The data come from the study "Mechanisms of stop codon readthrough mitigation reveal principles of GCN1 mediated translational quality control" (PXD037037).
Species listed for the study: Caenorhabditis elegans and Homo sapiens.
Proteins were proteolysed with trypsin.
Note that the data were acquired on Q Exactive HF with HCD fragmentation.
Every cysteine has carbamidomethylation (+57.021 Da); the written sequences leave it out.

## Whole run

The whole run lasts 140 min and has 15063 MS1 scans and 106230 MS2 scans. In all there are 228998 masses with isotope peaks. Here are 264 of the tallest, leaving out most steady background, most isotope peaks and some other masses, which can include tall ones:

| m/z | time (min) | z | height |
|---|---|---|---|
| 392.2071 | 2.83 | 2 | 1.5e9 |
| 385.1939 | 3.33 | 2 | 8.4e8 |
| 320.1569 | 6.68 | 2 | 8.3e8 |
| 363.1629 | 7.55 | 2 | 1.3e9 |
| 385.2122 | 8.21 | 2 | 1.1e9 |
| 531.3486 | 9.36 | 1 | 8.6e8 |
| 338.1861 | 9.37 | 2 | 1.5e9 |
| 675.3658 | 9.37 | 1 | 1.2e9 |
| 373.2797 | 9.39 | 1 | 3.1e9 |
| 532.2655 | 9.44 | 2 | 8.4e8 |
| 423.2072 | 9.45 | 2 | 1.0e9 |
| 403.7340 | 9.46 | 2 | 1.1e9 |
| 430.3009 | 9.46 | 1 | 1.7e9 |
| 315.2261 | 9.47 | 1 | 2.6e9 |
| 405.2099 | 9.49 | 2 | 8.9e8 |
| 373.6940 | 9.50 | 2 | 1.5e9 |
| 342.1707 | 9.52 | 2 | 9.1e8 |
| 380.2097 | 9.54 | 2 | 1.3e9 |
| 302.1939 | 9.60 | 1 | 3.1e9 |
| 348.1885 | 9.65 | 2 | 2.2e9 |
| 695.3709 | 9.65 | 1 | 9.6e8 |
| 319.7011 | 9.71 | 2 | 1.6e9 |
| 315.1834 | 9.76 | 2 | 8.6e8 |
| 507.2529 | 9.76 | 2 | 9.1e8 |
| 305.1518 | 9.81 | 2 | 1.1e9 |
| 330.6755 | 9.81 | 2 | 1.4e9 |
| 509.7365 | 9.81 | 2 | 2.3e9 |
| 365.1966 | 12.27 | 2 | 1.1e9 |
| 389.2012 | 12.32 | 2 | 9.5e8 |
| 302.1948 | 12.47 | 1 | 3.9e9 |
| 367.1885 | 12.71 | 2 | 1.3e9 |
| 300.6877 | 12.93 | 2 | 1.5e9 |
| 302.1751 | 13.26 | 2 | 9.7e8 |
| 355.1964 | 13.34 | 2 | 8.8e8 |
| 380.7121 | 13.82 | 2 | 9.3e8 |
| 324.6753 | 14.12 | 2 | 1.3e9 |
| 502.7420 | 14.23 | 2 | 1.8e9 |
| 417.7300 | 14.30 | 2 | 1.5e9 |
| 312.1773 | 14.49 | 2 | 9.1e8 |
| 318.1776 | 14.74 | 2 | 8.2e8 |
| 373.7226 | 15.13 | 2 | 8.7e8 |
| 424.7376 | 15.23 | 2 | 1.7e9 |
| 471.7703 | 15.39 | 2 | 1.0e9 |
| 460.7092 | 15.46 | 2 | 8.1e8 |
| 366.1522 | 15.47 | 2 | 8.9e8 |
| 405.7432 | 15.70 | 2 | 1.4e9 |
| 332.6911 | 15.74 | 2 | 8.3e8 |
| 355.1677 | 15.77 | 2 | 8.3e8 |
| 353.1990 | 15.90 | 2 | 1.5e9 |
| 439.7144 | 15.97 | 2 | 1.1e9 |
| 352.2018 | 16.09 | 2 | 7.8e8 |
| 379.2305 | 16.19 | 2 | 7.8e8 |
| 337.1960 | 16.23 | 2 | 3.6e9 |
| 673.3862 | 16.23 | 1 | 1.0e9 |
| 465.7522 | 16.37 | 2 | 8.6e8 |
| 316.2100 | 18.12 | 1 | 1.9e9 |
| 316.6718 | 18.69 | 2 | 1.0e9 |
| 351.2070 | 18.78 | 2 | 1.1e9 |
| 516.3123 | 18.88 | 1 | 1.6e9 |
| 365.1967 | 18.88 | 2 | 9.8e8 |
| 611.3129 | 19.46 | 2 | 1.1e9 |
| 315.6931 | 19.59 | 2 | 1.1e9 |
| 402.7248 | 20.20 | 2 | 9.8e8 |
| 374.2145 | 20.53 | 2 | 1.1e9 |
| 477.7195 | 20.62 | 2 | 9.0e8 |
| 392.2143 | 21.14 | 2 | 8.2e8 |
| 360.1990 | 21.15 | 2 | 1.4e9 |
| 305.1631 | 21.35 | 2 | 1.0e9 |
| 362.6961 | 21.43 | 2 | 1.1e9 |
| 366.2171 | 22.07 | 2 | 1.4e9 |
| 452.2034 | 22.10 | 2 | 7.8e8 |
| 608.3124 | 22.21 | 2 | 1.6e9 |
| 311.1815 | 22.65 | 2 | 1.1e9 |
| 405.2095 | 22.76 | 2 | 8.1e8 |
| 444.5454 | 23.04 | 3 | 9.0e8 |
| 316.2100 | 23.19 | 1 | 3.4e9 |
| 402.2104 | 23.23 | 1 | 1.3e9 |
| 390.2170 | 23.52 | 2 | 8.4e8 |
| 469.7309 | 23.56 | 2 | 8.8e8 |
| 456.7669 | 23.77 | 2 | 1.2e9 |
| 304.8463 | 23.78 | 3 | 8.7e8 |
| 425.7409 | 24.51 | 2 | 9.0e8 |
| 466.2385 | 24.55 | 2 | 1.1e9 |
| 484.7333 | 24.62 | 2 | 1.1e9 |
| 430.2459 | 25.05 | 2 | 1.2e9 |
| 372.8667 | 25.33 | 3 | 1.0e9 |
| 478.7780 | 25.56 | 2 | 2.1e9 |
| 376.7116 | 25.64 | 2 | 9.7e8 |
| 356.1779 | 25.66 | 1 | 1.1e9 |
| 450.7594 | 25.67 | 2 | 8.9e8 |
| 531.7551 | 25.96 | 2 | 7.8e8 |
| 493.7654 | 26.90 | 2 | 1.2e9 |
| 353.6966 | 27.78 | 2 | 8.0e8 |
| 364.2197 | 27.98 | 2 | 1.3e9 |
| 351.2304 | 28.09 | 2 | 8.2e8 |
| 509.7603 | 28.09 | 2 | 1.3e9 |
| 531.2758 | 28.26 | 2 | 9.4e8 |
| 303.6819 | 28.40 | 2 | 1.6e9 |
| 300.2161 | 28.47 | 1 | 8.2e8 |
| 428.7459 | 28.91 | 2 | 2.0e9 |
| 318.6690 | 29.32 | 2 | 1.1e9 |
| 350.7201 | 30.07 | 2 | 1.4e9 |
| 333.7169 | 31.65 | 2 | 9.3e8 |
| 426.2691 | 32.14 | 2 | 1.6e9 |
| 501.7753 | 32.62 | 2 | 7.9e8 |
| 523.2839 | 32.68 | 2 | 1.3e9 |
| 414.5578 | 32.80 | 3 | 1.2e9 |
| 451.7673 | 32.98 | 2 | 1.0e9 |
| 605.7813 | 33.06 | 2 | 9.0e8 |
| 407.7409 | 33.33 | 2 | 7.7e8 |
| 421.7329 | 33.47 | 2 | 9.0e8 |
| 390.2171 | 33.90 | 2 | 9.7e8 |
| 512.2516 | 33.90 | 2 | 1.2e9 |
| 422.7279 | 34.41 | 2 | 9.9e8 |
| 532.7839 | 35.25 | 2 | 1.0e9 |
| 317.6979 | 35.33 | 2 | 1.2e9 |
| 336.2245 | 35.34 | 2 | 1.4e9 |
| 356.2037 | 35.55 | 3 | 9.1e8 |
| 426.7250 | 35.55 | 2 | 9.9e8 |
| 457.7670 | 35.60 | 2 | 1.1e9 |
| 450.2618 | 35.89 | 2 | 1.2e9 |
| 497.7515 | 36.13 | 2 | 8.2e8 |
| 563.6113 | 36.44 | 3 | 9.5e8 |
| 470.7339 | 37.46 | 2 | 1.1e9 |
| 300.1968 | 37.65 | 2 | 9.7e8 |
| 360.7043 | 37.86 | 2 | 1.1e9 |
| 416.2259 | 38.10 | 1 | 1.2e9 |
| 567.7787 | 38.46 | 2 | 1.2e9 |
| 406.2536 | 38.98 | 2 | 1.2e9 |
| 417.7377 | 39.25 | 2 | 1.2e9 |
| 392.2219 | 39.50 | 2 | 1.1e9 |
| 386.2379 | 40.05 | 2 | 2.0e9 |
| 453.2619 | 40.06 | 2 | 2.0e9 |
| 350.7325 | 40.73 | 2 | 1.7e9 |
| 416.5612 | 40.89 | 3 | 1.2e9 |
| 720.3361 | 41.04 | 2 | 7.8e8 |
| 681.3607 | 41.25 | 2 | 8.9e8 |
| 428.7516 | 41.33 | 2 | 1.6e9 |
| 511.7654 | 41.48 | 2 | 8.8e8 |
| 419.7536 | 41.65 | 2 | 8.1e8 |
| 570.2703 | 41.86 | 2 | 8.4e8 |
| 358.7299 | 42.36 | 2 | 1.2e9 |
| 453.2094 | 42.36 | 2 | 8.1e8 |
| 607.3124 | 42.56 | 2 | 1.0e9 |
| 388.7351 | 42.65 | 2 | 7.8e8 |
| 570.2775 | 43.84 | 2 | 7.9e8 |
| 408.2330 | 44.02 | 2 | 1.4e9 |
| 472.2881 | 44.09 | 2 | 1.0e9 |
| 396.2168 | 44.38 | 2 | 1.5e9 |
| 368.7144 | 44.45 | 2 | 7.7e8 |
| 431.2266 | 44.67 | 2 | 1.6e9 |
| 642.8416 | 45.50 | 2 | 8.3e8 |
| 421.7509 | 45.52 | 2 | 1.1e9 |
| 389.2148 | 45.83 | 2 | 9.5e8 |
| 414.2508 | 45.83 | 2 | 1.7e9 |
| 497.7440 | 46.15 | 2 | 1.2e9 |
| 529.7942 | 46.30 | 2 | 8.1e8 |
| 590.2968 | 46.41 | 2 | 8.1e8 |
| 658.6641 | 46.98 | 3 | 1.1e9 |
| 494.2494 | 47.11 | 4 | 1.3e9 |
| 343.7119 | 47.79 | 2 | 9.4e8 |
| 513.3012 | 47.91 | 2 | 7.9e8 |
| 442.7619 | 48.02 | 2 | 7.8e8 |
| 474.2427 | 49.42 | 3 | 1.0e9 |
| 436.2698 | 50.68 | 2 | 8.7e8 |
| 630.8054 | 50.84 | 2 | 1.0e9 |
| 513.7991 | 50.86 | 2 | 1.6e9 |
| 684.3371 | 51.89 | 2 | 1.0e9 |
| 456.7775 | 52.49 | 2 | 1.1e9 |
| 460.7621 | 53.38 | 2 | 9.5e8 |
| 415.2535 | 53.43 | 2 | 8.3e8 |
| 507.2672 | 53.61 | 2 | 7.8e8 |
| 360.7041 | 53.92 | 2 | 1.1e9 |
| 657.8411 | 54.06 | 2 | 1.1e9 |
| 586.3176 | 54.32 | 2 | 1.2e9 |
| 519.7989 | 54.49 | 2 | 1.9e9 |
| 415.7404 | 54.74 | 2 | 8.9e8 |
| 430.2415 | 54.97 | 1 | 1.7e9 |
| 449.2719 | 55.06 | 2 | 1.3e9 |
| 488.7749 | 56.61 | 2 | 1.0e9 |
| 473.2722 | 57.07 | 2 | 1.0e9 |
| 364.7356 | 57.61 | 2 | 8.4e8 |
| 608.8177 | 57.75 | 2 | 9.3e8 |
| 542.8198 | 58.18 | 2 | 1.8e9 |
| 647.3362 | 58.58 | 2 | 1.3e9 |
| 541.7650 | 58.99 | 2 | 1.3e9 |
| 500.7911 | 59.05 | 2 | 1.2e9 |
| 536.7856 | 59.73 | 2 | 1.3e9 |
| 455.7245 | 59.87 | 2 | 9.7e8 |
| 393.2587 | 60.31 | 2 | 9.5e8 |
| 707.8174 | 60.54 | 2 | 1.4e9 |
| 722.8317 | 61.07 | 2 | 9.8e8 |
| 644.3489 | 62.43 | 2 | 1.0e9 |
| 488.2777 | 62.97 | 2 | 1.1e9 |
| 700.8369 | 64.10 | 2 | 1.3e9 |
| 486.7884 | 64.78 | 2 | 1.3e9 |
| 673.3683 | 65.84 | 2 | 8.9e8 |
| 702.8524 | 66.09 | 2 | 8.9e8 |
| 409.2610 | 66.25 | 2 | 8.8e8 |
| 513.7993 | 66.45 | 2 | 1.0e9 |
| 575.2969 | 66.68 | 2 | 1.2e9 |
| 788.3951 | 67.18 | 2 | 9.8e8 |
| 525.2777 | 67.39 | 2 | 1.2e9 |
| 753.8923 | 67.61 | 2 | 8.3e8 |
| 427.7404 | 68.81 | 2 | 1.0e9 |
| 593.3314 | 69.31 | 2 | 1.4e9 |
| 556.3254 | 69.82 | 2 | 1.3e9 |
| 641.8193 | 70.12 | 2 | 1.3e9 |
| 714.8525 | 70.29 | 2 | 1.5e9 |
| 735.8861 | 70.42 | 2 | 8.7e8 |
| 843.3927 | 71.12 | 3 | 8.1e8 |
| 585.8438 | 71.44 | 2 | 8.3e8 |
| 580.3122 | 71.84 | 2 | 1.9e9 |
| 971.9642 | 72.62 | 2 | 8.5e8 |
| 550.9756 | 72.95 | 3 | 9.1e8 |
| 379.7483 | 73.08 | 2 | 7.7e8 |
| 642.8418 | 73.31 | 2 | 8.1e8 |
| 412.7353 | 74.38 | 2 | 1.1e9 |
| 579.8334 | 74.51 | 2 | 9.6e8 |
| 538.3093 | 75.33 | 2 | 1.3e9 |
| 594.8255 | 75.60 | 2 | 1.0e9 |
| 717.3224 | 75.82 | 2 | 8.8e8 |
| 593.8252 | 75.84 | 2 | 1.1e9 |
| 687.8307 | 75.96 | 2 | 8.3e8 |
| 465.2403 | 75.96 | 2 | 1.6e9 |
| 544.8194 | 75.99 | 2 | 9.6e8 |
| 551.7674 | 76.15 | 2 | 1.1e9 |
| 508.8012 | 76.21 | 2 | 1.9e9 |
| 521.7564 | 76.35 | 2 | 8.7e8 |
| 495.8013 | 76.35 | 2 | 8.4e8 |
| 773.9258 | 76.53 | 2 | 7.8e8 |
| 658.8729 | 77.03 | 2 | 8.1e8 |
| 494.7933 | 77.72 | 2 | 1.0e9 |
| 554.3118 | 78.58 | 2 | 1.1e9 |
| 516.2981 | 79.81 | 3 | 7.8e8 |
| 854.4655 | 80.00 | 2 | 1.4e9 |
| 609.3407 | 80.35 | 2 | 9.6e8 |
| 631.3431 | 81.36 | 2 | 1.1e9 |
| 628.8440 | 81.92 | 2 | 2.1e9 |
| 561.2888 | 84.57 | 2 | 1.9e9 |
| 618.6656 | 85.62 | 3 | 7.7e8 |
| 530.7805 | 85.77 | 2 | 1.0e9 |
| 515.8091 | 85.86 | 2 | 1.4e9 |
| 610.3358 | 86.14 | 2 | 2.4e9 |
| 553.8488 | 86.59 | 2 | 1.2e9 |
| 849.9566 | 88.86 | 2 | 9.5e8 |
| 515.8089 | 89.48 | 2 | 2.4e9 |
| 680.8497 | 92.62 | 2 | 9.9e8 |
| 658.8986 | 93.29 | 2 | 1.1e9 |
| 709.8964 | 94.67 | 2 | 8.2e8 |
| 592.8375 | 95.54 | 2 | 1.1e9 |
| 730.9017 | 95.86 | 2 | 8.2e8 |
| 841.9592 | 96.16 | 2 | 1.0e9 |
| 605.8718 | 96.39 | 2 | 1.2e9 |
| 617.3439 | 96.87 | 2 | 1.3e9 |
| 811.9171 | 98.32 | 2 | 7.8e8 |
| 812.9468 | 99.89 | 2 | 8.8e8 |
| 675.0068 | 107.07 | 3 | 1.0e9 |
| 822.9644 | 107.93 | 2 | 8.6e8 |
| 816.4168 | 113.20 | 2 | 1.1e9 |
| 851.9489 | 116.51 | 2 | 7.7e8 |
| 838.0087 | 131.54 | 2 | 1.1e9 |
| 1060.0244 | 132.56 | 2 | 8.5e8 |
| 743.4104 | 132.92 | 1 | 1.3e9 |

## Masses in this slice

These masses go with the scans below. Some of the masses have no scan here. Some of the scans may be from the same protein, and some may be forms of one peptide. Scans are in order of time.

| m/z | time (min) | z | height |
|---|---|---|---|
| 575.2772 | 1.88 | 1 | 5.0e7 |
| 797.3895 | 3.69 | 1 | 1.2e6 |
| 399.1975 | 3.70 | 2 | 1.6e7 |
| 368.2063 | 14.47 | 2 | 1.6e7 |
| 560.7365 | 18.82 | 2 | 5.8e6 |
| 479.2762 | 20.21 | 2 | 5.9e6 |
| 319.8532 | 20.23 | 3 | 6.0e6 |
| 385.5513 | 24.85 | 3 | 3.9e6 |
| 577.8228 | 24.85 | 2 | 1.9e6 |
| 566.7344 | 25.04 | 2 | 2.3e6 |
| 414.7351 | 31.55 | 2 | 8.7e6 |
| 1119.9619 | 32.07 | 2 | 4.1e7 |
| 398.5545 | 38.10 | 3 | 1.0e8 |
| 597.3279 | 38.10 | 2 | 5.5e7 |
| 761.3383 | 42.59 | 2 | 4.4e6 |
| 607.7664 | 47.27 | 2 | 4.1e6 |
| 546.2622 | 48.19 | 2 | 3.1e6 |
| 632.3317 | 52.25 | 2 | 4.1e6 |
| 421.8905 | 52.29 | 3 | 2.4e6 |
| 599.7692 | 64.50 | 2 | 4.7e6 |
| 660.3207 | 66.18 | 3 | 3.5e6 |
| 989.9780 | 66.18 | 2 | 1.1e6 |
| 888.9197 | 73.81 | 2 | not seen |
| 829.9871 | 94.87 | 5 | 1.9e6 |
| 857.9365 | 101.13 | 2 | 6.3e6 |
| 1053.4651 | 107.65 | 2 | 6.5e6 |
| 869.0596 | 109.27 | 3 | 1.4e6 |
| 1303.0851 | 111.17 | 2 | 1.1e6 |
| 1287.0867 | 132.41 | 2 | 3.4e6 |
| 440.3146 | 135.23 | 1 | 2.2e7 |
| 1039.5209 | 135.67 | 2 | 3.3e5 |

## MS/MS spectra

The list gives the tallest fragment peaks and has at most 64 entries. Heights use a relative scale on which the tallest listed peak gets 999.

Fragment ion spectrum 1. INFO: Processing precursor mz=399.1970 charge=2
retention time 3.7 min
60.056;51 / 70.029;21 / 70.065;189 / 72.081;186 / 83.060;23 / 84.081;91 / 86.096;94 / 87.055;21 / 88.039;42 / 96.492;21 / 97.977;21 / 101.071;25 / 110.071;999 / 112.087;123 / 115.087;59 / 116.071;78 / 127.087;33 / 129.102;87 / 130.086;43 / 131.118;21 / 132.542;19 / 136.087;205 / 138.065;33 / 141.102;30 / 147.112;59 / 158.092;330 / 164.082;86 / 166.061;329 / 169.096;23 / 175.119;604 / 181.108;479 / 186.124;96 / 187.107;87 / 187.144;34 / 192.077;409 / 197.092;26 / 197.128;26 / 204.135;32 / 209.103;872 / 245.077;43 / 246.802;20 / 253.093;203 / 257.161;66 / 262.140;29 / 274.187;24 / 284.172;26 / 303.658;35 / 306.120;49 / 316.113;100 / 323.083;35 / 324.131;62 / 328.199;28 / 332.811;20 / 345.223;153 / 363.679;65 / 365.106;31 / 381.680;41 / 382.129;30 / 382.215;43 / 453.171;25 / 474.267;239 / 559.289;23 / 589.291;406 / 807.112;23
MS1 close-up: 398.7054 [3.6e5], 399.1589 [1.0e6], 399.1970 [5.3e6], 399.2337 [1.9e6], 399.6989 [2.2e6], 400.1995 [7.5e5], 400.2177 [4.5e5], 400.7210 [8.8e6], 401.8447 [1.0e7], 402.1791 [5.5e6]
Best candidate: AHDEAVR
ID confidence: confident
Source protein: Pescadillo homolog (PES1, O00541, Homo sapiens)
Fragment ions: imm V 72.081, imm D 88.039, imm H 110.071, imm R-NH3 112.087, y1-NH3+ 158.092, y1+ 175.119, a2+ 181.108, b2+ 209.103, DE internal 245.077, HD internal 253.093, y2-NH3+ 257.161, y2+ 274.187, b3-H2O+ 306.120, DEA internal 316.113, b3+ 324.131, y3-NH3+ 328.199, y3+ 345.223, y6++ 363.679, b4+ 453.171, y4+ 474.267, y5+ 589.291

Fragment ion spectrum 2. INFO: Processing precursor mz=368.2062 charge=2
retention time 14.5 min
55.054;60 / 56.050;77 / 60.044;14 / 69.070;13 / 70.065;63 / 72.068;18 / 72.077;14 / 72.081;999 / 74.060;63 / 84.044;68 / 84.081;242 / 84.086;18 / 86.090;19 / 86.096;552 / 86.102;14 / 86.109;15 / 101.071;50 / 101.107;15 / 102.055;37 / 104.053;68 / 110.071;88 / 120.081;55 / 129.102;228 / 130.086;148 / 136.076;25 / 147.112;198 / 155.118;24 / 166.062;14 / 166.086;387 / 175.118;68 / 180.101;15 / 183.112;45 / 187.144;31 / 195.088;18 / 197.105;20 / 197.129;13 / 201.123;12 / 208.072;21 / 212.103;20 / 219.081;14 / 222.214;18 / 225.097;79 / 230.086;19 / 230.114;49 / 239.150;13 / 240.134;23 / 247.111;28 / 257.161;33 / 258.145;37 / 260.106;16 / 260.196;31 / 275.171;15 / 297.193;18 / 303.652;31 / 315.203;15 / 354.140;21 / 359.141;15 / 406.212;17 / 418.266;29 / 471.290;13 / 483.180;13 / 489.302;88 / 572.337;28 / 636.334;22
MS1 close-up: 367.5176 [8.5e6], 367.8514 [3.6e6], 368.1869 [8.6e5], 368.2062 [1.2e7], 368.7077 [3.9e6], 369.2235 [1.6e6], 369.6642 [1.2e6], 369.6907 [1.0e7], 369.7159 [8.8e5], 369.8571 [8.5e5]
Best candidate: VM(+15.99)AGTLK
ID confidence: confident
Source protein: Pescadillo homolog (PES1, O00541, Homo sapiens)
Fragment ions: imm V 72.081, imm T 74.060, imm K-NH3 84.081, imm L/I 86.096, imm K 101.107, imm M 104.053, y1-H2O+ 129.102, y1-NH3+ 130.086, y1+ 147.112, b2-CH4SO+ 183.112, y4-NH3++ 201.123, AGT-H2O internal 212.103, M(+15.99)A internal 219.081, AGT internal 230.114, b2+ 247.111, y2+ 260.196, y4+ 418.266, y5-H2O+ 471.290, y5+ 489.302, y6-CH4SO+ 572.337, y6+ 636.334

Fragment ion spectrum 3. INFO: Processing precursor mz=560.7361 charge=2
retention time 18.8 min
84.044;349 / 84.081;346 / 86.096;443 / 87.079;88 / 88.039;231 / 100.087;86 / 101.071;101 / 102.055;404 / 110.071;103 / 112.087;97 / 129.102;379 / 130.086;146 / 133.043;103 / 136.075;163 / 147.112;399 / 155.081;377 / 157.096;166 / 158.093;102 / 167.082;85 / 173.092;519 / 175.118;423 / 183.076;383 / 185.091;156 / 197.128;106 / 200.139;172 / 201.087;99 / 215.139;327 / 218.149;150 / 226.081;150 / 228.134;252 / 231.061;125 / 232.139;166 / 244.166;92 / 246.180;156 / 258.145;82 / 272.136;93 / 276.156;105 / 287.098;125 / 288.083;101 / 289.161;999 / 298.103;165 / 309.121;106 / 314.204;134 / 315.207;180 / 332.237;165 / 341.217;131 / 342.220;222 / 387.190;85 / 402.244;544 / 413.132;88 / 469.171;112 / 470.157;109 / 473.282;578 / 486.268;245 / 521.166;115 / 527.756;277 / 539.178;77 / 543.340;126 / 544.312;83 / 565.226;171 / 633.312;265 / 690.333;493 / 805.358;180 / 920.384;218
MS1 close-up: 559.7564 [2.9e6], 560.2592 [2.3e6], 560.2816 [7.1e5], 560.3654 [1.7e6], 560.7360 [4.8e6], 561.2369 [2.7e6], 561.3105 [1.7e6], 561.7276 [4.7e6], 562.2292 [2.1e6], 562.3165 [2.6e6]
Best candidate: EADDGCALGGR
ID confidence: confident
Source protein: Pentatricopeptide repeat-containing protein 1, mitochondrial (PTCD1, O75127, Homo sapiens)
Fragment ions: imm E-H2O 84.044, imm L/I 86.096, imm D 88.039, a1+ 102.055, imm R-NH3 112.087, imm C(cam) 133.043, y1-NH3+ 158.093, a2+ 173.092, y1+ 175.118, b2-H2O+ 183.076, b2+ 201.087, LGG internal 228.134, DD internal 231.061, y2+ 232.139, y3-NH3+ 272.136, DDG internal 288.083, y3+ 289.161, b3-H2O+ 298.103, y4+ 402.244, b4-H2O+ 413.132, y5+ 473.282, y6+ 633.312, y7+ 690.333, y8+ 805.358, y9+ 920.384

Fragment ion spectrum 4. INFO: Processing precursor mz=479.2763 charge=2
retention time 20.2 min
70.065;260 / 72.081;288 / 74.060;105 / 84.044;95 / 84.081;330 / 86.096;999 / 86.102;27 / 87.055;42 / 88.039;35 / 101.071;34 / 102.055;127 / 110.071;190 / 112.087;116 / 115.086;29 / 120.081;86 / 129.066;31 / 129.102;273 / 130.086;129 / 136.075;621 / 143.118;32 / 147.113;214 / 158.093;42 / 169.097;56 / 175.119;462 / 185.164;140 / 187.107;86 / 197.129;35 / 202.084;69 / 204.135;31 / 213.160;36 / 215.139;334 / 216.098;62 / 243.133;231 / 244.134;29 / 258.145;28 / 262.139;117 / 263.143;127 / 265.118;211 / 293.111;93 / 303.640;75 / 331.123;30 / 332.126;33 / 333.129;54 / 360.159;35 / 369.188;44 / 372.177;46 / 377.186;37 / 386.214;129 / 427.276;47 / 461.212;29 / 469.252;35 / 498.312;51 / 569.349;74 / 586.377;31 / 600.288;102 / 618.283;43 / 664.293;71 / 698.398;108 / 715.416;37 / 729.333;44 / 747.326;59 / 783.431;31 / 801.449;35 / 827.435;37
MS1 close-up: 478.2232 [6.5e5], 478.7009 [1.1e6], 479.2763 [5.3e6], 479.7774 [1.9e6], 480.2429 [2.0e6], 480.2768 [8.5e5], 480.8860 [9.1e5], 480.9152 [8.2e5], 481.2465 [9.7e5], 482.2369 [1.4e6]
Best candidate: LEEAALRR
ID confidence: probable
Source protein: PAT complex subunit CCDC47 (CCDC47, Q96A33, Homo sapiens)
Fragment ions: imm E-H2O 84.044, imm L/I 86.096, imm E 102.055, imm R-NH3 112.087, y1-NH3+ 158.093, y1+ 175.119, a2+ 215.139, b2+ 243.133, b3+ 372.177, y3-NH3+ 427.276, y4-NH3+ 498.312, y5-NH3+ 569.349, y5+ 586.377, y6-NH3+ 698.398, y6+ 715.416, b7+ 783.431, y7-NH3+ 827.435

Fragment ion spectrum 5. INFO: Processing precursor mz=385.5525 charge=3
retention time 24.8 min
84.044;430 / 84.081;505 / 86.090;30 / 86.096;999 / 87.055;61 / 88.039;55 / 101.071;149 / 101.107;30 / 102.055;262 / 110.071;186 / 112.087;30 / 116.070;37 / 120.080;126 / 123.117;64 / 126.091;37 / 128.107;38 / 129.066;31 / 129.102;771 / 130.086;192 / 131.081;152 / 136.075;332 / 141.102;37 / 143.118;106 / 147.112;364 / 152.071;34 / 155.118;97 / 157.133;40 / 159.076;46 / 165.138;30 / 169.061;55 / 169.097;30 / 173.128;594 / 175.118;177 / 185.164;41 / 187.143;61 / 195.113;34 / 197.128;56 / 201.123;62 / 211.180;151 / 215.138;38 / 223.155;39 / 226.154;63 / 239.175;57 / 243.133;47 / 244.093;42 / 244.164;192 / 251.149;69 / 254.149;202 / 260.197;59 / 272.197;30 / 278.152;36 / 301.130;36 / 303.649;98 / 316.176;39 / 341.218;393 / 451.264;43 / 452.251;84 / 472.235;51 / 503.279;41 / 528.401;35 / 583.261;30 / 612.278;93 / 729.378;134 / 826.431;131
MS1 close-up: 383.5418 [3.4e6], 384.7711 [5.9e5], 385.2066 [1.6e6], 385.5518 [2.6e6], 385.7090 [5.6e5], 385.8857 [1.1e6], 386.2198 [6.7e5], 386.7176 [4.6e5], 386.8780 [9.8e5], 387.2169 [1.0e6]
Best candidate: TVKPPEDQLK
ID confidence: confident
Source protein: Probable helicase with zinc finger domain (HELZ, P42694, Homo sapiens)
Fragment ions: imm E-H2O 84.044, imm K-NH3 84.081, imm L/I 86.096, imm D 88.039, imm Q 101.071, imm K 101.107, imm E 102.055, y1-H2O+ 129.102, y1-NH3+ 130.086, y1+ 147.112, a2+ 173.128, b2+ 201.123, y2+ 260.197, KPPE internal 452.251, y4+ 503.279, y6+ 729.378, y7+ 826.431

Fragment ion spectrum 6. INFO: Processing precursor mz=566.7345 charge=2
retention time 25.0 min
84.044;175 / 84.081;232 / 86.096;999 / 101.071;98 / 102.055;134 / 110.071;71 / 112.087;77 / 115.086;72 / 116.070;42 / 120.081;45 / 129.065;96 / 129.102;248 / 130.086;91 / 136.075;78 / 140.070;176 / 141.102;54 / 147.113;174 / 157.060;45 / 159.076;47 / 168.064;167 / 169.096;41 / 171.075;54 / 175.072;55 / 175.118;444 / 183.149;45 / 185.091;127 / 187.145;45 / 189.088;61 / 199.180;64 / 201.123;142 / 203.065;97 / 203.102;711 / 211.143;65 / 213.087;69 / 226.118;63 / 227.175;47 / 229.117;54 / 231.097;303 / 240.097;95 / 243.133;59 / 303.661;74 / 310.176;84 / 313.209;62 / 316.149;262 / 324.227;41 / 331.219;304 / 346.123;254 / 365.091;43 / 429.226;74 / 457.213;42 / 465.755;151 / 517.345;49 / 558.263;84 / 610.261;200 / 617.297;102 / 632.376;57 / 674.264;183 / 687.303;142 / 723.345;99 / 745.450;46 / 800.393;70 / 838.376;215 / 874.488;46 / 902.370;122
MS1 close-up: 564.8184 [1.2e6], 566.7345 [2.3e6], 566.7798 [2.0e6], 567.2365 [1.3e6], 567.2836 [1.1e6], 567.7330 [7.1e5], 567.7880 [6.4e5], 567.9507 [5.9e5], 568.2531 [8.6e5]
Best candidate: TEDLGCM(+15.99)YK
ID confidence: confident
Source protein: Cullin-3 (CUL3, Q13618, Homo sapiens)
Fragment ions: imm E-H2O 84.044, imm K-NH3 84.081, imm L/I 86.096, imm E 102.055, y1-H2O+ 129.102, y1-NH3+ 130.086, imm Y 136.075, y1+ 147.113, a2+ 203.102, b2-H2O+ 213.087, b2+ 231.097, y2+ 310.176, b3+ 346.123, y3+ 457.213, y5-CH4SO+ 610.261, y5+ 674.264, y6-CH4SO+ 723.345, y7-CH4SO+ 838.376, y7+ 902.370

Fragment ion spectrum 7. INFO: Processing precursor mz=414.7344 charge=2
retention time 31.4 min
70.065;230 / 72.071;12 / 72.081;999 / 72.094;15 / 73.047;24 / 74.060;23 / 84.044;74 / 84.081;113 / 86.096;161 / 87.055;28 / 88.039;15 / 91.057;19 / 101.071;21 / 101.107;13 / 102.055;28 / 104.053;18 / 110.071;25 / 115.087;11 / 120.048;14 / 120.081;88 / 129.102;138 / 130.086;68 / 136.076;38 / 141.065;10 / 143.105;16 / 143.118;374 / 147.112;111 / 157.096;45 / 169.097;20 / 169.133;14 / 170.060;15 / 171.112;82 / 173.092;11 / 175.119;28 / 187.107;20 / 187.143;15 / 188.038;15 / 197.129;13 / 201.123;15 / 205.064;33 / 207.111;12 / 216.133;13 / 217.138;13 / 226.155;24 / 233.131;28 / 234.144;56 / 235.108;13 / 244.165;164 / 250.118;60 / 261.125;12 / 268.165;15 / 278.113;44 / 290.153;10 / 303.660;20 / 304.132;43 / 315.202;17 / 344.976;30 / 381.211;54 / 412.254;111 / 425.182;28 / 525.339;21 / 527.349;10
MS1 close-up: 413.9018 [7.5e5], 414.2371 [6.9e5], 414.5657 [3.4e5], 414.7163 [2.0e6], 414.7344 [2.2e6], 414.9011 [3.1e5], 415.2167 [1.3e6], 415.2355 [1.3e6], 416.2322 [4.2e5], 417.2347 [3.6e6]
Best candidate: VGM(+15.99)IPAPK
ID confidence: confident
Source protein: SURP and G-patch domain-containing protein 2 (SUGP2, Q8IX01, Homo sapiens)
Fragment ions: imm P 70.065, imm V 72.081, imm K-NH3 84.081, imm L/I 86.096, imm K 101.107, imm M 104.053, a2+ 129.102, y1-NH3+ 130.086, y1+ 147.112, b2+ 157.096, PA internal 169.097, GM(+15.99) internal 205.064, y2-H2O+ 226.155, M(+15.99)I-CO internal 233.131, y2+ 244.165, M(+15.99)I internal 261.125, b3+ 304.132, y3+ 315.202, y4+ 412.254, y5+ 525.339

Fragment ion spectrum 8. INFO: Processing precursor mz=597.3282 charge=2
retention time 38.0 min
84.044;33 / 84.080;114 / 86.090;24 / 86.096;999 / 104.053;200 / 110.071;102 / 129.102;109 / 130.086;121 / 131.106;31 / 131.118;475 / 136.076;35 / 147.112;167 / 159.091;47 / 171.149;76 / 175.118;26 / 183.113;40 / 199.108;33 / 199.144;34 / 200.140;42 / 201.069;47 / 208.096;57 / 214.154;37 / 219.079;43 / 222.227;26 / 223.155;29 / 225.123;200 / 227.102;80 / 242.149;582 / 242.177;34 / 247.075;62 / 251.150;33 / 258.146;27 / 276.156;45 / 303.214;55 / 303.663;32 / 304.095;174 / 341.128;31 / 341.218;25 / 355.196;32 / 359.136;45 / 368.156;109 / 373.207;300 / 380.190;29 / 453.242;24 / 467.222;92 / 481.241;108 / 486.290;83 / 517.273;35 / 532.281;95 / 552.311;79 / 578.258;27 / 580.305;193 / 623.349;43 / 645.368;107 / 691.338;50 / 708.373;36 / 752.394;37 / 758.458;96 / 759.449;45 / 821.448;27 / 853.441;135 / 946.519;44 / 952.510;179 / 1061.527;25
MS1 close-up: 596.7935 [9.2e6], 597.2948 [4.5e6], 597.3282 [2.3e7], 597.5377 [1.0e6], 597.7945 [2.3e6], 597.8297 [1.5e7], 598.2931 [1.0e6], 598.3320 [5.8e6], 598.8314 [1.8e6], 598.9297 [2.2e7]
Best candidate: LQVTEHLPEK
ID confidence: confident
Source protein: Complex I assembly factor TIMMDC1, mitochondrial (TIMMDC1, Q9NPL8, Homo sapiens)
Fragment ions: imm E-H2O 84.044, imm K-NH3 84.080, imm L/I 86.096, imm H 110.071, y1-H2O+ 129.102, y1-NH3+ 130.086, y1+ 147.112, PE-CO internal 199.108, a2+ 214.154, HL-CO internal 223.155, b2-NH3+ 225.123, PE internal 227.102, b2+ 242.149, HL internal 251.150, y2-H2O+ 258.146, y2+ 276.156, y5-NH3++ 303.663, b3+ 341.218, y3-H2O+ 355.196, TEH internal 368.156, y3+ 373.207, EHL internal 380.190, VTEH internal 467.222, TEHL internal 481.241, y4+ 486.290, y9-NH3++ 532.281, y5+ 623.349, b6-NH3+ 691.338, b6+ 708.373, y6+ 752.394, b7+ 821.448, y7+ 853.441, y8+ 952.510

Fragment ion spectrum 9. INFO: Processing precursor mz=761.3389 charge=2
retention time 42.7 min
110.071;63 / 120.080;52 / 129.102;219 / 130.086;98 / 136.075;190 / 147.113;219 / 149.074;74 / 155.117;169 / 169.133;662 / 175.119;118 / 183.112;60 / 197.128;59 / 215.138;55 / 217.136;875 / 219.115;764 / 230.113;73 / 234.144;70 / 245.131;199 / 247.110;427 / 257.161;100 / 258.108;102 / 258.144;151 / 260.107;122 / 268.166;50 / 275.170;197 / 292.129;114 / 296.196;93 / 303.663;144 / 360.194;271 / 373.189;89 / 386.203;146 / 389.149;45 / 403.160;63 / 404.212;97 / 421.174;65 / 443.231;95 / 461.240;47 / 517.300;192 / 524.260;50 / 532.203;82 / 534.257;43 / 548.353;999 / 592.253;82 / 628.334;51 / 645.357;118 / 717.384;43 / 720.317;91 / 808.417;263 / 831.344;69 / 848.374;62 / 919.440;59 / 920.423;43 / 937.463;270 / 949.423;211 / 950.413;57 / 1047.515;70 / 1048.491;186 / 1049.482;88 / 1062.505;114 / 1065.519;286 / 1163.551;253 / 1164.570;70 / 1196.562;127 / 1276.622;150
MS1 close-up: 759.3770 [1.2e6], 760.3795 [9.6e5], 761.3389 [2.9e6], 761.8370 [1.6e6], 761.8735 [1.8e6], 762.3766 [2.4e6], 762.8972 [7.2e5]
Best candidate: (+42.01)-M(+15.99)AAAGWRDGSGQEK
ID confidence: likely
Competing matches: (+42.01)-M(+15.99)AAAGWRDGSGEQK - unlikely
Source protein: Ras-related protein R-Ras2 (RRAS2, P62070, Homo sapiens), if the peptide is right
Fragment ions for the first candidate: y1-H2O+ 129.102, y1-NH3+ 130.086, y1+ 147.113, y2-H2O+ 258.144, y3-H2O+ 386.203, b4+ 403.160, y3+ 404.212, y4-H2O+ 443.231, y4+ 461.240, y7+ 720.317, y9+ 1062.505
Probable co-eluting peptide: M(+15.99)VLTLTQQNDESK (2+), giving y2+ 234.144, b2+ 247.110, b3+ 360.194, y7+ 848.374, y8+ 949.423, y10+ 1163.551

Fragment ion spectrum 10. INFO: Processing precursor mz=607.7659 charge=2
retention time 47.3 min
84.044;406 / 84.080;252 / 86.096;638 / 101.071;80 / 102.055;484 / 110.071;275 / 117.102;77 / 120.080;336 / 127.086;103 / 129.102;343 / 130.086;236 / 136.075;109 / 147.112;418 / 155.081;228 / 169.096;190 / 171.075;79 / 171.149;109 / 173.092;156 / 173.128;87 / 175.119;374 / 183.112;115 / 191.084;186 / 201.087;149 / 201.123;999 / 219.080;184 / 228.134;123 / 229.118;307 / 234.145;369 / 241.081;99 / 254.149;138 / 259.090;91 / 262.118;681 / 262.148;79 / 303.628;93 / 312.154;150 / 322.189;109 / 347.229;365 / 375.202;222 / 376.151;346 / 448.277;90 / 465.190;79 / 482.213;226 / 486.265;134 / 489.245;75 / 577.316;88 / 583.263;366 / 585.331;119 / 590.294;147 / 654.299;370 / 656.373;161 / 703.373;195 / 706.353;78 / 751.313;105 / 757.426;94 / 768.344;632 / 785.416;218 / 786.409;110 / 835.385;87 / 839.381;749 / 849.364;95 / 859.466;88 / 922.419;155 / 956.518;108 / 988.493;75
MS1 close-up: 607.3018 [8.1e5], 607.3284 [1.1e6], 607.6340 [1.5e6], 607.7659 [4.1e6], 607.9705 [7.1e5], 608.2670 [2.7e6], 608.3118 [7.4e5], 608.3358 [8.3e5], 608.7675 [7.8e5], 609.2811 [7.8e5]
Best candidate: DLM(+15.99)ANATCFR
ID confidence: confident
Source protein: Isoform A of Protein SON (SON, P18583-2, Homo sapiens)
Fragment ions: imm L/I 86.096, imm F 120.080, y1+ 175.119, a2+ 201.123, b2+ 229.118, b3-CH4SO+ 312.154, y2+ 322.189, b3+ 376.151, y3-NH3+ 465.190, y3+ 482.213, y4+ 583.263, y5+ 654.299, y6-NH3+ 751.313, y6+ 768.344, y7+ 839.381, y8-CH4SO+ 922.419

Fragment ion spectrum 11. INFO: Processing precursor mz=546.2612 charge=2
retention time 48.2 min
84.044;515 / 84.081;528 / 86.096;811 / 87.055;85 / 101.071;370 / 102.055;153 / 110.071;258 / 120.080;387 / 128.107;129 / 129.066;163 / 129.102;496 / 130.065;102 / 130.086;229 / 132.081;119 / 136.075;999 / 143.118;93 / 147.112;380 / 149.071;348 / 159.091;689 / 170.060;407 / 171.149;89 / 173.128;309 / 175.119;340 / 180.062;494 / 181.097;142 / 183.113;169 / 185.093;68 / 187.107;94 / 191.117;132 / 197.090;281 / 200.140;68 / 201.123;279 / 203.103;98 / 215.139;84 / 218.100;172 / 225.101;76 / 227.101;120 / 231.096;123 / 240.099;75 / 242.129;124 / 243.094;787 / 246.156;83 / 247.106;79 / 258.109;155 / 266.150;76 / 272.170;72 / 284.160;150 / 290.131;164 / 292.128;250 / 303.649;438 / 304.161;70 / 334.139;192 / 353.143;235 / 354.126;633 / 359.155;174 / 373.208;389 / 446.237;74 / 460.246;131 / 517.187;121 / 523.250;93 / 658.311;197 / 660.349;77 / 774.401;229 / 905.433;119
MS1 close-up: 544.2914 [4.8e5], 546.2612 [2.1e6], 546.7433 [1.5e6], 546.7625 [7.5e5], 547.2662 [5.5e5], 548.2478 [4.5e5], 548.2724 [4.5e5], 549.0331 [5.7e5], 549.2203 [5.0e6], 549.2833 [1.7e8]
Best candidate: WMNSLSPEK
ID confidence: confident
Source protein: Probable helicase with zinc finger domain (HELZ, P42694, Homo sapiens)
Fragment ions: imm E-H2O 84.044, imm K-NH3 84.081, imm L/I 86.096, imm N 87.055, imm E 102.055, y1-H2O+ 129.102, y1-NH3+ 130.086, y1+ 147.112, imm W 159.091, a2+ 290.131, y3+ 373.208, y4+ 460.246, y6+ 660.349, y7+ 774.401, y8+ 905.433

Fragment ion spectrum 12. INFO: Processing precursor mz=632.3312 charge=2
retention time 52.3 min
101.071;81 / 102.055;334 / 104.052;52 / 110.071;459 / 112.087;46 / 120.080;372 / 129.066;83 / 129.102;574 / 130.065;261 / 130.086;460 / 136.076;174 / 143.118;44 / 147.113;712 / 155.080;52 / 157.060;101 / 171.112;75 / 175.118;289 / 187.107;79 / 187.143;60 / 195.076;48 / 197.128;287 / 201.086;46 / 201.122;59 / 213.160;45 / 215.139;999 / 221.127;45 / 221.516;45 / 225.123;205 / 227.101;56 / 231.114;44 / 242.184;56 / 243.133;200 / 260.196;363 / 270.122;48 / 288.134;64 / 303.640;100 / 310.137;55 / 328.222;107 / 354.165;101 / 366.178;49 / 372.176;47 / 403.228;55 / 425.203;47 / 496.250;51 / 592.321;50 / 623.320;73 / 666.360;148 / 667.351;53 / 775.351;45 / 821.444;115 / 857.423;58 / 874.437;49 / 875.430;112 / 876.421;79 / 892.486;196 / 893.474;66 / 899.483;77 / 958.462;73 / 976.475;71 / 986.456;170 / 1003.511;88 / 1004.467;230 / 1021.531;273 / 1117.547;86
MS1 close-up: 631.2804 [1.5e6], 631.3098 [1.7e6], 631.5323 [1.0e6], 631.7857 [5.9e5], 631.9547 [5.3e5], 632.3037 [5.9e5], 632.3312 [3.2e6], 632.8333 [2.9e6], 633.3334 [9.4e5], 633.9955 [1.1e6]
Best candidate: ELEAFREELK
ID confidence: confident
Source protein: Alpha-2-macroglobulin receptor-associated protein (LRPAP1, P30533, Homo sapiens)
Fragment ions: a1+ 102.055, imm R-NH3 112.087, imm F 120.080, y1-H2O+ 129.102, y1-NH3+ 130.086, y1+ 147.113, EA internal 201.086, a2+ 215.139, b2-H2O+ 225.123, y2-H2O+ 242.184, b2+ 243.133, y2+ 260.196, b3-H2O+ 354.165, b3+ 372.176, b4-H2O+ 425.203, parent-H2O++ 623.320, y6+ 821.444, b7+ 875.430, y7+ 892.486, a8+ 976.475, b8-H2O+ 986.456, y8-H2O+ 1003.511, b8+ 1004.467, y8+ 1021.531, b9+ 1117.547

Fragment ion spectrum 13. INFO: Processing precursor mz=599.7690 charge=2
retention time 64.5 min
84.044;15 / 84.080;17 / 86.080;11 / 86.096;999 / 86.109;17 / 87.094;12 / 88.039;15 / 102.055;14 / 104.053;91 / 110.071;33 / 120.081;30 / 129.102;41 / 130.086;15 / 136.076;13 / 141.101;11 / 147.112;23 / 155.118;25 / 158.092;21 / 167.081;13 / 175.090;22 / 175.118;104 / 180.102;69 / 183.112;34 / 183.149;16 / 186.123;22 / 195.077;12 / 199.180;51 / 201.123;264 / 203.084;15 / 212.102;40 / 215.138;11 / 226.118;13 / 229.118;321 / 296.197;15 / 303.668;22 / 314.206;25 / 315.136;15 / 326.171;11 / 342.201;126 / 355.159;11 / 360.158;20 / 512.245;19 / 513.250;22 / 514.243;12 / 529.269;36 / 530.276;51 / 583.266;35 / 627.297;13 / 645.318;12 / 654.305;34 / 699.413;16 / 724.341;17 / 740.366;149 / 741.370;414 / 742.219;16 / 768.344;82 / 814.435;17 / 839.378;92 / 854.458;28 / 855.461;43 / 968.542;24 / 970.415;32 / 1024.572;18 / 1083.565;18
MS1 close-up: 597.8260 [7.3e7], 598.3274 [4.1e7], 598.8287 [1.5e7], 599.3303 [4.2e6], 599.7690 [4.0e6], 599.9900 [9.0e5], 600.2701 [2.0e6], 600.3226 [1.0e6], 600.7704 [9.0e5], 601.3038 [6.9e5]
Against scan 10, the neutral mass is about 15.99 Da lighter. Shared peaks include scan 10's b2+, y1+, y4+, y5+, y6+ and y7+. Shifted by that mass: that scan's b3+ to 360.158.
Best candidate: DLMANATCFR
ID confidence: confident
Source protein: Isoform A of Protein SON (SON, P18583-2, Homo sapiens)
Fragment ions: imm L/I 86.096, a1+ 88.039, imm M 104.053, imm F 120.081, y1-NH3+ 158.092, MA-CO internal 175.090, y1+ 175.118, a2+ 201.123, MA internal 203.084, b2+ 229.118, b3+ 360.158, y4+ 583.266, y5+ 654.305, y6+ 768.344, y7+ 839.378, y8+ 970.415

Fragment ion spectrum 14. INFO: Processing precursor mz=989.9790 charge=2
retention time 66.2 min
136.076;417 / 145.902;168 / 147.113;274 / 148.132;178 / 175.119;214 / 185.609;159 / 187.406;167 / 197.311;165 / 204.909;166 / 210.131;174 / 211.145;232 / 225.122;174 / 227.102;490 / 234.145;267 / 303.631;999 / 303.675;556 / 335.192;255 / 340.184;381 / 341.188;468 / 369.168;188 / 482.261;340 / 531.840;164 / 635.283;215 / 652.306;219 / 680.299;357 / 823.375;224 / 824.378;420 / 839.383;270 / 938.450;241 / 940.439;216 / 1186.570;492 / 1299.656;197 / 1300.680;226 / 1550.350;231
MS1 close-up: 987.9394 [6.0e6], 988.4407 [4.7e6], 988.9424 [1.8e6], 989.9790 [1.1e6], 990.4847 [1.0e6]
Best candidate: EIENGHIFTVNDQFTSK
ID confidence: confident
Source protein: Cullin-3 (CUL3, Q13618, Homo sapiens)
Fragment ions: y1+ 147.113, b2-H2O+ 225.122, y2+ 234.145, y3+ 335.192, y4+ 482.261, a6+ 652.306, b6+ 680.299, y7+ 839.383, y8+ 938.450, b8+ 940.439, y10+ 1186.570, y11+ 1299.656

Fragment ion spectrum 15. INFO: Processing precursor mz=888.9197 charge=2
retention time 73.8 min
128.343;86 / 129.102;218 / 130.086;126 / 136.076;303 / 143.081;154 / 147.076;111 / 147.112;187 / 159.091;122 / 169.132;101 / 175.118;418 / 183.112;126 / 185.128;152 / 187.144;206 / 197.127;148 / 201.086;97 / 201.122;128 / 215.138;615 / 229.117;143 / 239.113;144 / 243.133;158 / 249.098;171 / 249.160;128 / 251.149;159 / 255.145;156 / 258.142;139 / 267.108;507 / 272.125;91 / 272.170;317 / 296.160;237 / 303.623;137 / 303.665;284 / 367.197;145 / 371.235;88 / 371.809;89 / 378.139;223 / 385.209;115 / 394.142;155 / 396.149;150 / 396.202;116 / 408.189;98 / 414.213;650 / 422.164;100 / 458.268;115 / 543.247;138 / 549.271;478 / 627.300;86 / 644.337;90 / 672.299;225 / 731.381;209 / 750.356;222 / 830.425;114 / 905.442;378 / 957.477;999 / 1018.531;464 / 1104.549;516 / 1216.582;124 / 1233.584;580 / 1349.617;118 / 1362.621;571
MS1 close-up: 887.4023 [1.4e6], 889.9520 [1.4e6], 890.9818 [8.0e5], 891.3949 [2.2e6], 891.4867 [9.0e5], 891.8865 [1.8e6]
Best candidate: YLHEEFPESWSVPR isolated at M+1
ID confidence: confident
Source protein: Neugrin (NGRN, Q9NPE2, Homo sapiens)
Fragment ions: imm Y 136.076, imm W 159.091, VP-CO internal 169.132, y1+ 175.118, VP internal 197.127, HE-CO internal 239.113, HE-H2O internal 249.098, a2+ 249.160, LH internal 251.149, y2-NH3+ 255.145, HE internal 267.108, y2+ 272.170, y3+ 371.235, HEE-H2O internal 378.139, HEE internal 396.149, b3-H2O+ 396.202, b3+ 414.213, y4+ 458.268, b4+ 543.247, b5+ 672.299, y6+ 731.381, y12++ 750.356, y8+ 957.477, y9+ 1104.549, y10-NH3+ 1216.582, y10+ 1233.584, y11+ 1362.621

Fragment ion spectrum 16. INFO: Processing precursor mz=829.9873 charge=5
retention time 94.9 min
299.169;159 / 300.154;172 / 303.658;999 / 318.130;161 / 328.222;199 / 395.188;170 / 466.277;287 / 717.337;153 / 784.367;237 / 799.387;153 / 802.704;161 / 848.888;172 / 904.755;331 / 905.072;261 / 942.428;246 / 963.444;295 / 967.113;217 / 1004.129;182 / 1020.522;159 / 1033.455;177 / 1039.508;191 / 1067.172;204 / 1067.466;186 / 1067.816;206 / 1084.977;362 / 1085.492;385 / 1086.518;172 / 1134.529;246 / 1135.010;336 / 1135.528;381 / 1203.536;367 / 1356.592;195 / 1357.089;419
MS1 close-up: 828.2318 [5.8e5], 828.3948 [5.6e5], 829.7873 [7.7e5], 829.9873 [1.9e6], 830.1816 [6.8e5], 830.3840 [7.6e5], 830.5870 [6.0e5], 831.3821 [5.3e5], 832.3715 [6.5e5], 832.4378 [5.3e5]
Best candidate: TLLSETETATSNALSGYHVEDLDEGSCNGWHFRPPPR isolated at M+2
ID confidence: probable
Source protein: Probable helicase with zinc finger domain (HELZ, P42694, Homo sapiens)
Fragment ions: NAL internal 299.169, SET internal 318.130, b3+ 328.222, y4+ 466.277, y13++ 784.367, y14++ 848.888, y24+++ 942.428, y26+++ 1004.129, y18++ 1084.977, y23++ 1356.592, y23++ 13C 1357.089

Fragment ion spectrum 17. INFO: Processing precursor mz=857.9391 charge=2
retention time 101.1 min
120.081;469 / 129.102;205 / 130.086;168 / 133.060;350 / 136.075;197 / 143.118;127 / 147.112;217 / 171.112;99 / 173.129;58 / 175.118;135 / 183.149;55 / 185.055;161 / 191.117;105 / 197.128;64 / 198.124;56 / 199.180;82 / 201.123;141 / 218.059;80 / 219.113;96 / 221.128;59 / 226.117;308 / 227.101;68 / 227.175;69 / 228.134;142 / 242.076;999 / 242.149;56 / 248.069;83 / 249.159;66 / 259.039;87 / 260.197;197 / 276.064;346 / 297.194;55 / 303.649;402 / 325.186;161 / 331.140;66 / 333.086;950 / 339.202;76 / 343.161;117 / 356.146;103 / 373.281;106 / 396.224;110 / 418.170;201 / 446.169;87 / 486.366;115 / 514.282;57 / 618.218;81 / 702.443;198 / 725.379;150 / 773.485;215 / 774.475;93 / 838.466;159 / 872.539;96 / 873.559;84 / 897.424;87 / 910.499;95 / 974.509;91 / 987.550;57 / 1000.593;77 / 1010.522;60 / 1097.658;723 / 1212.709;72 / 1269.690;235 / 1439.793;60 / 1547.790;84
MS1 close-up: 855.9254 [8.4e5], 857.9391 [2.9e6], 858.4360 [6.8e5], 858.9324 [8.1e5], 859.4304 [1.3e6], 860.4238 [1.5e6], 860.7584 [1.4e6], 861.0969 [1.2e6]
Best candidate: DCGLGDPQVASELLLK
ID confidence: confident
Source protein: Pentatricopeptide repeat-containing protein 1, mitochondrial (PTCD1, O75127, Homo sapiens)
Fragment ions: y1-H2O+ 129.102, y1-NH3+ 130.086, y1+ 147.112, GLG internal 228.134, a2+ 248.069, y2+ 260.197, b2+ 276.064, PQV internal 325.186, CGL internal 331.140, b3+ 333.086, GLGD internal 343.161, y3+ 373.281, PQVA internal 396.224, b4+ 446.169, y4+ 486.366, b6+ 618.218, y6+ 702.443, y7+ 773.485, y8+ 872.539, y9+ 1000.593, y10+ 1097.658, y12+ 1269.690, y14+ 1439.793

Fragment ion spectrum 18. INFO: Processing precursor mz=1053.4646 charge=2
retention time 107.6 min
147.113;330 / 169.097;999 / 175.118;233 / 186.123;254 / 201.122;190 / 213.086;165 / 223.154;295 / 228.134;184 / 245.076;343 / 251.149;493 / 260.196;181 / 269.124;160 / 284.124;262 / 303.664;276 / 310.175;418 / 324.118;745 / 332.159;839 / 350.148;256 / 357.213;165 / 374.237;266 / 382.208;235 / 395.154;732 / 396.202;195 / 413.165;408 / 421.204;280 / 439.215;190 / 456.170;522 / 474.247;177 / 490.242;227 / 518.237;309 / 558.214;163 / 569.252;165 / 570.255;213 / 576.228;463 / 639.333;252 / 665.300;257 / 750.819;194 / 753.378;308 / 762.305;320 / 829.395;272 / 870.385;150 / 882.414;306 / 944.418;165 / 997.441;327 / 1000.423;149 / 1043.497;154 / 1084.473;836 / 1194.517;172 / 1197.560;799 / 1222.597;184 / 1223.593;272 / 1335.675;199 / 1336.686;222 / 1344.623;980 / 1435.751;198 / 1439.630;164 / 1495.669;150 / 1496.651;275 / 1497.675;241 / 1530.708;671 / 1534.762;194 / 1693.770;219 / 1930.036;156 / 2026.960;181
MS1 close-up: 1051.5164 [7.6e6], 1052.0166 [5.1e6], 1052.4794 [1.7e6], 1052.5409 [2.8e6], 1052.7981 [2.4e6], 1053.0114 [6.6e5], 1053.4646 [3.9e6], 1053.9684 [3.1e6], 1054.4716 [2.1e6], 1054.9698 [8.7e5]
Best candidate: EDPAYWFLSDENSLEYK
ID confidence: confident
Source protein: SURP and G-patch domain-containing protein 2 (SUGP2, Q8IX01, Homo sapiens)
Fragment ions: y1+ 147.113, PA internal 169.097, LS internal 201.122, DP internal 213.086, b2+ 245.076, DPA internal 284.124, y2+ 310.175, b3-H2O+ 324.118, PAY internal 332.159, YW internal 350.148, b4-H2O+ 395.154, b4+ 413.165, y3-H2O+ 421.204, y3+ 439.215, PAYW internal 518.237, b5-H2O+ 558.214, b5+ 576.228, y5+ 639.333, y6+ 753.378, b6+ 762.305, y7+ 882.414, y8+ 997.441, y9+ 1084.473, y10+ 1197.560, y11+ 1344.623, y12+ 1530.708, y13+ 1693.770

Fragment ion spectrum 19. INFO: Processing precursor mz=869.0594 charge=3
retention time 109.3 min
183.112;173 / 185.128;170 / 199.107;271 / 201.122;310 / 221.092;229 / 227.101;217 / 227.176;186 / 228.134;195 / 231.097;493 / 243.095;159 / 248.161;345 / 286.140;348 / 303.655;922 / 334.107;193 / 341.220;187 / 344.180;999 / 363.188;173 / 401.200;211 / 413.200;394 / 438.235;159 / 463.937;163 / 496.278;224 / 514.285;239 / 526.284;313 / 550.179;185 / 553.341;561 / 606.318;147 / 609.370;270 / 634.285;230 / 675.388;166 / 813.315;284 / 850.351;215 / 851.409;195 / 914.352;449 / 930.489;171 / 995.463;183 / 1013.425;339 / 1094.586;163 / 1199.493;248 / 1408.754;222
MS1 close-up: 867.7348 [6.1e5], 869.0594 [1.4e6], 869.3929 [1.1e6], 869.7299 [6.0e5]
Best candidate: YGLPDSLAILSEM(+15.99)GEVTDGM(+15.99)MDTK
ID confidence: possible
Competing matches: YGLPDSLAILSEM(+15.99)GEVTDGMM(+15.99)DTK - possible
Source protein: PAT complex subunit CCDC47 (CCDC47, Q96A33, Homo sapiens)
Fragment ions for the first candidate: b2+ 221.092, y2+ 248.161, y3+ 363.188, y6-CH4SO+ 634.285, y7+ 813.315, y8+ 914.352, b9+ 930.489, y9+ 1013.425, y11+ 1199.493

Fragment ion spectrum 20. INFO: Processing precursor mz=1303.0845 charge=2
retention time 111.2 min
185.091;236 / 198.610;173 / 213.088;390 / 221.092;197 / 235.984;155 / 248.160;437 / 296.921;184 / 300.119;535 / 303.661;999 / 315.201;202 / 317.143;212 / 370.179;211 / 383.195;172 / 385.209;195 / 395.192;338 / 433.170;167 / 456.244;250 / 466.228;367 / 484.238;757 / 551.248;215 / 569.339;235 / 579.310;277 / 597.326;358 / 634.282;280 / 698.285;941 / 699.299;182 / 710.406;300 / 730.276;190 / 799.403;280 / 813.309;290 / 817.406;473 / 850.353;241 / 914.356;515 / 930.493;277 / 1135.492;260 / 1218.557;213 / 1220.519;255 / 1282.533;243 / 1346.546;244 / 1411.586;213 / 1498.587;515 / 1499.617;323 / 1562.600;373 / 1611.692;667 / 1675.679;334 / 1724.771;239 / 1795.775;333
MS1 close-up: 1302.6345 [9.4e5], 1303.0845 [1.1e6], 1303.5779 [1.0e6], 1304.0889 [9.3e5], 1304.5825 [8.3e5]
Best candidate: YGLPDSLAILSEM(+15.99)GEVTDGMM(+15.99)DTK
ID confidence: possible
Competing matches: YGLPDSLAILSEM(+15.99)GEVTDGM(+15.99)MDTK - possible
Source protein: PAT complex subunit CCDC47 (CCDC47, Q96A33, Homo sapiens)
Fragment ions for the first candidate: b2+ 221.092, y2+ 248.160, PDS internal 300.119, PDSLA internal 484.238, PDSLAI internal 597.326, y6-CH4SO+ 634.282, y6+ 698.285, b8-H2O+ 799.403, y7+ 813.309, b8+ 817.406, y8+ 914.356, b9+ 930.493, y11-CH4SO+ 1135.492, y12-CH4SO+ 1282.533, y14+ 1562.600, y15-CH4SO+ 1611.692, y15+ 1675.679, y16-CH4SO+ 1724.771

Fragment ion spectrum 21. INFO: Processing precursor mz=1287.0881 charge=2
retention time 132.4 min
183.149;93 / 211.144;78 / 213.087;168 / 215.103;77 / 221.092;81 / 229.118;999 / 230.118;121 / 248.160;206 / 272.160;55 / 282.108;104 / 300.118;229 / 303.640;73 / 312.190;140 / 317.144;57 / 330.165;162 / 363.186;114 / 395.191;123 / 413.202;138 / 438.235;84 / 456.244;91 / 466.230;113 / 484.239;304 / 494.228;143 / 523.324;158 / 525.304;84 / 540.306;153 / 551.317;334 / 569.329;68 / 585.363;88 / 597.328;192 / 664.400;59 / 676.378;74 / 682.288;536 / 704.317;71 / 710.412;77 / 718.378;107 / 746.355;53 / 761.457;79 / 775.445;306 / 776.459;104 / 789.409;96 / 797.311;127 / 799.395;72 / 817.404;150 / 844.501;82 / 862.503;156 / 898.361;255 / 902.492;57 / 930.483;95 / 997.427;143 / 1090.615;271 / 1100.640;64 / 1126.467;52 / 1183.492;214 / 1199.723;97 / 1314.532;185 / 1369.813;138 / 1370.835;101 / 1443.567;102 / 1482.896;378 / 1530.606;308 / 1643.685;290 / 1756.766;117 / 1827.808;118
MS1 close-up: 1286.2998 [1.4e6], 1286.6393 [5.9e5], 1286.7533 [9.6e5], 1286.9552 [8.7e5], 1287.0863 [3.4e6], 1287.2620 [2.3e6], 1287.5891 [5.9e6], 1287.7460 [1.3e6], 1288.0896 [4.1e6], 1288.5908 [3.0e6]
Best candidate: YGLPDSLAILSEMGEVTDGMMDTK
ID confidence: confident
Source protein: PAT complex subunit CCDC47 (CCDC47, Q96A33, Homo sapiens)
Fragment ions: b2+ 221.092, y2+ 248.160, SLA internal 272.160, PDS-H2O internal 282.108, PDS internal 300.118, LSE internal 330.165, y3+ 363.186, LPDS internal 413.202, PDSLA internal 484.239, y4+ 494.228, y6+ 682.288, a8+ 789.409, y7+ 797.311, b8-H2O+ 799.395, b8+ 817.404, y8+ 898.361, a9+ 902.492, b9+ 930.483, y9+ 997.427, y10+ 1126.467, y11+ 1183.492, y12+ 1314.532, y13+ 1443.567, y14+ 1530.606, y15+ 1643.685, y16+ 1756.766, y17+ 1827.808

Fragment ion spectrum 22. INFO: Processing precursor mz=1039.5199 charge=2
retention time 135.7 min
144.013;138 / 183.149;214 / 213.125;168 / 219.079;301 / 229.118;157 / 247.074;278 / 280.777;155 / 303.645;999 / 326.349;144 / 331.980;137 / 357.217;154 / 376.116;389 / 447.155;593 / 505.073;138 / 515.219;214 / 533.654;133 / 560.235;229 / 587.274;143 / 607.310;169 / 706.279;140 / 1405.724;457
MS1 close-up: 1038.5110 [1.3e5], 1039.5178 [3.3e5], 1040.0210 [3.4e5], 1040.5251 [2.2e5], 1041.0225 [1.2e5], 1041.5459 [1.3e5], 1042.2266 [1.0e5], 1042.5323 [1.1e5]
Best candidate: DMEALLPLMNMVIYSID(-18.01)K
ID confidence: unlikely
Source protein: PAT complex subunit CCDC47 (CCDC47, Q96A33, Homo sapiens), if the peptide is right
Fragment ions: a2+ 219.079, b2+ 247.074, y3+ 357.217, b3+ 376.116, b4+ 447.155, b5+ 560.235, y5+ 607.310, y12+ 1405.724

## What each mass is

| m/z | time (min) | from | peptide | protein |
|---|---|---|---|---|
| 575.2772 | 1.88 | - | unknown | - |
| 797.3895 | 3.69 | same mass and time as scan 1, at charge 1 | AHDEAVR | PES1 |
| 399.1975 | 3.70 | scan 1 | AHDEAVR | PES1 |
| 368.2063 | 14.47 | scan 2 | VM(+15.99)AGTLK | PES1 |
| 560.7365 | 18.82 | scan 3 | EADDGCALGGR | PTCD1 |
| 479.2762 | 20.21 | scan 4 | LEEAALRR | CCDC47 |
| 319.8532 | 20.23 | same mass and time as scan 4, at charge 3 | LEEAALRR | CCDC47 |
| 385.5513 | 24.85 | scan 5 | TVKPPEDQLK | HELZ |
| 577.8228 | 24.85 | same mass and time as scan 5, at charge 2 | TVKPPEDQLK | HELZ |
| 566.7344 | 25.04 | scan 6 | TEDLGCM(+15.99)YK | CUL3 |
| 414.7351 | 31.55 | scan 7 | VGM(+15.99)IPAPK | SUGP2 |
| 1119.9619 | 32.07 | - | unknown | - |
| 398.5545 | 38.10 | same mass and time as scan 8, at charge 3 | LQVTEHLPEK | TIMMDC1 |
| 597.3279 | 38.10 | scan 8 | LQVTEHLPEK | TIMMDC1 |
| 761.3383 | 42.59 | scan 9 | (+42.01)-M(+15.99)AAAGWRDGSGQEK (uncertain) | RRAS2, if the peptide is right |
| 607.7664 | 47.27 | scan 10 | DLM(+15.99)ANATCFR | SON |
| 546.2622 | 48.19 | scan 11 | WMNSLSPEK | HELZ |
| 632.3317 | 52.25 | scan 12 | ELEAFREELK | LRPAP1 |
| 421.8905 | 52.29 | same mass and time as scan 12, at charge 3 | ELEAFREELK | LRPAP1 |
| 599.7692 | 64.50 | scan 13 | DLMANATCFR | SON |
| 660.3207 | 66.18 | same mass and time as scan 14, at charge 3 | EIENGHIFTVNDQFTSK | CUL3 |
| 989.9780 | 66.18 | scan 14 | EIENGHIFTVNDQFTSK | CUL3 |
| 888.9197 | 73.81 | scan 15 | YLHEEFPESWSVPR isolated at M+1 | NGRN |
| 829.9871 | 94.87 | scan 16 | TLLSETETATSNALSGYHVEDLDEGSCNGWHFRPPPR isolated at M+2 | HELZ |
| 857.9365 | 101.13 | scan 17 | DCGLGDPQVASELLLK | PTCD1 |
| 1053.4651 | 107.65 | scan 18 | EDPAYWFLSDENSLEYK | SUGP2 |
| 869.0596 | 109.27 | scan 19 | YGLPDSLAILSEM(+15.99)GEVTDGM(+15.99)MDTK (site uncertain) | CCDC47 |
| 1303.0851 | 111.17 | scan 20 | YGLPDSLAILSEM(+15.99)GEVTDGMM(+15.99)DTK (site uncertain) | CCDC47 |
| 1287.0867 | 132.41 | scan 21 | YGLPDSLAILSEMGEVTDGMMDTK | CCDC47 |
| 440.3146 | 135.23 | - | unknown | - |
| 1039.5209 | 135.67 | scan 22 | DMEALLPLMNMVIYSID(-18.01)K (only a guess) | CCDC47, if the peptide is right |

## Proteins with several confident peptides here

- Scans 1 and 2: 2 peptides of Pescadillo homolog (PES1, O00541, Homo sapiens). These scans cover residues 511-517 and 571-577 of its 588 residues.
- Scans 3 and 17: 2 peptides of Pentatricopeptide repeat-containing protein 1, mitochondrial (PTCD1, O75127, Homo sapiens). These scans cover residues 331-346 and 690-700 of its 700 residues.
- Scans 4, 19, 20 and 21: 2 peptides of PAT complex subunit CCDC47 (CCDC47, Q96A33, Homo sapiens). These scans cover residues 293-316 and 456-463 of its 483 residues. Scan 22 may belong here too.
- Scans 5, 11 and 16: 3 peptides of Probable helicase with zinc finger domain (HELZ, P42694, Homo sapiens). These scans cover residues 137-173, 243-251 and 1836-1845 of its 1942 residues.
- Scans 6 and 14: 2 peptides of Cullin-3 (CUL3, Q13618, Homo sapiens). These scans cover residues 293-301 and 652-668 of its 768 residues.
- Scans 7 and 18: 2 peptides of SURP and G-patch domain-containing protein 2 (SUGP2, Q8IX01, Homo sapiens). These scans cover residues 612-628 and 960-967 of its 1082 residues.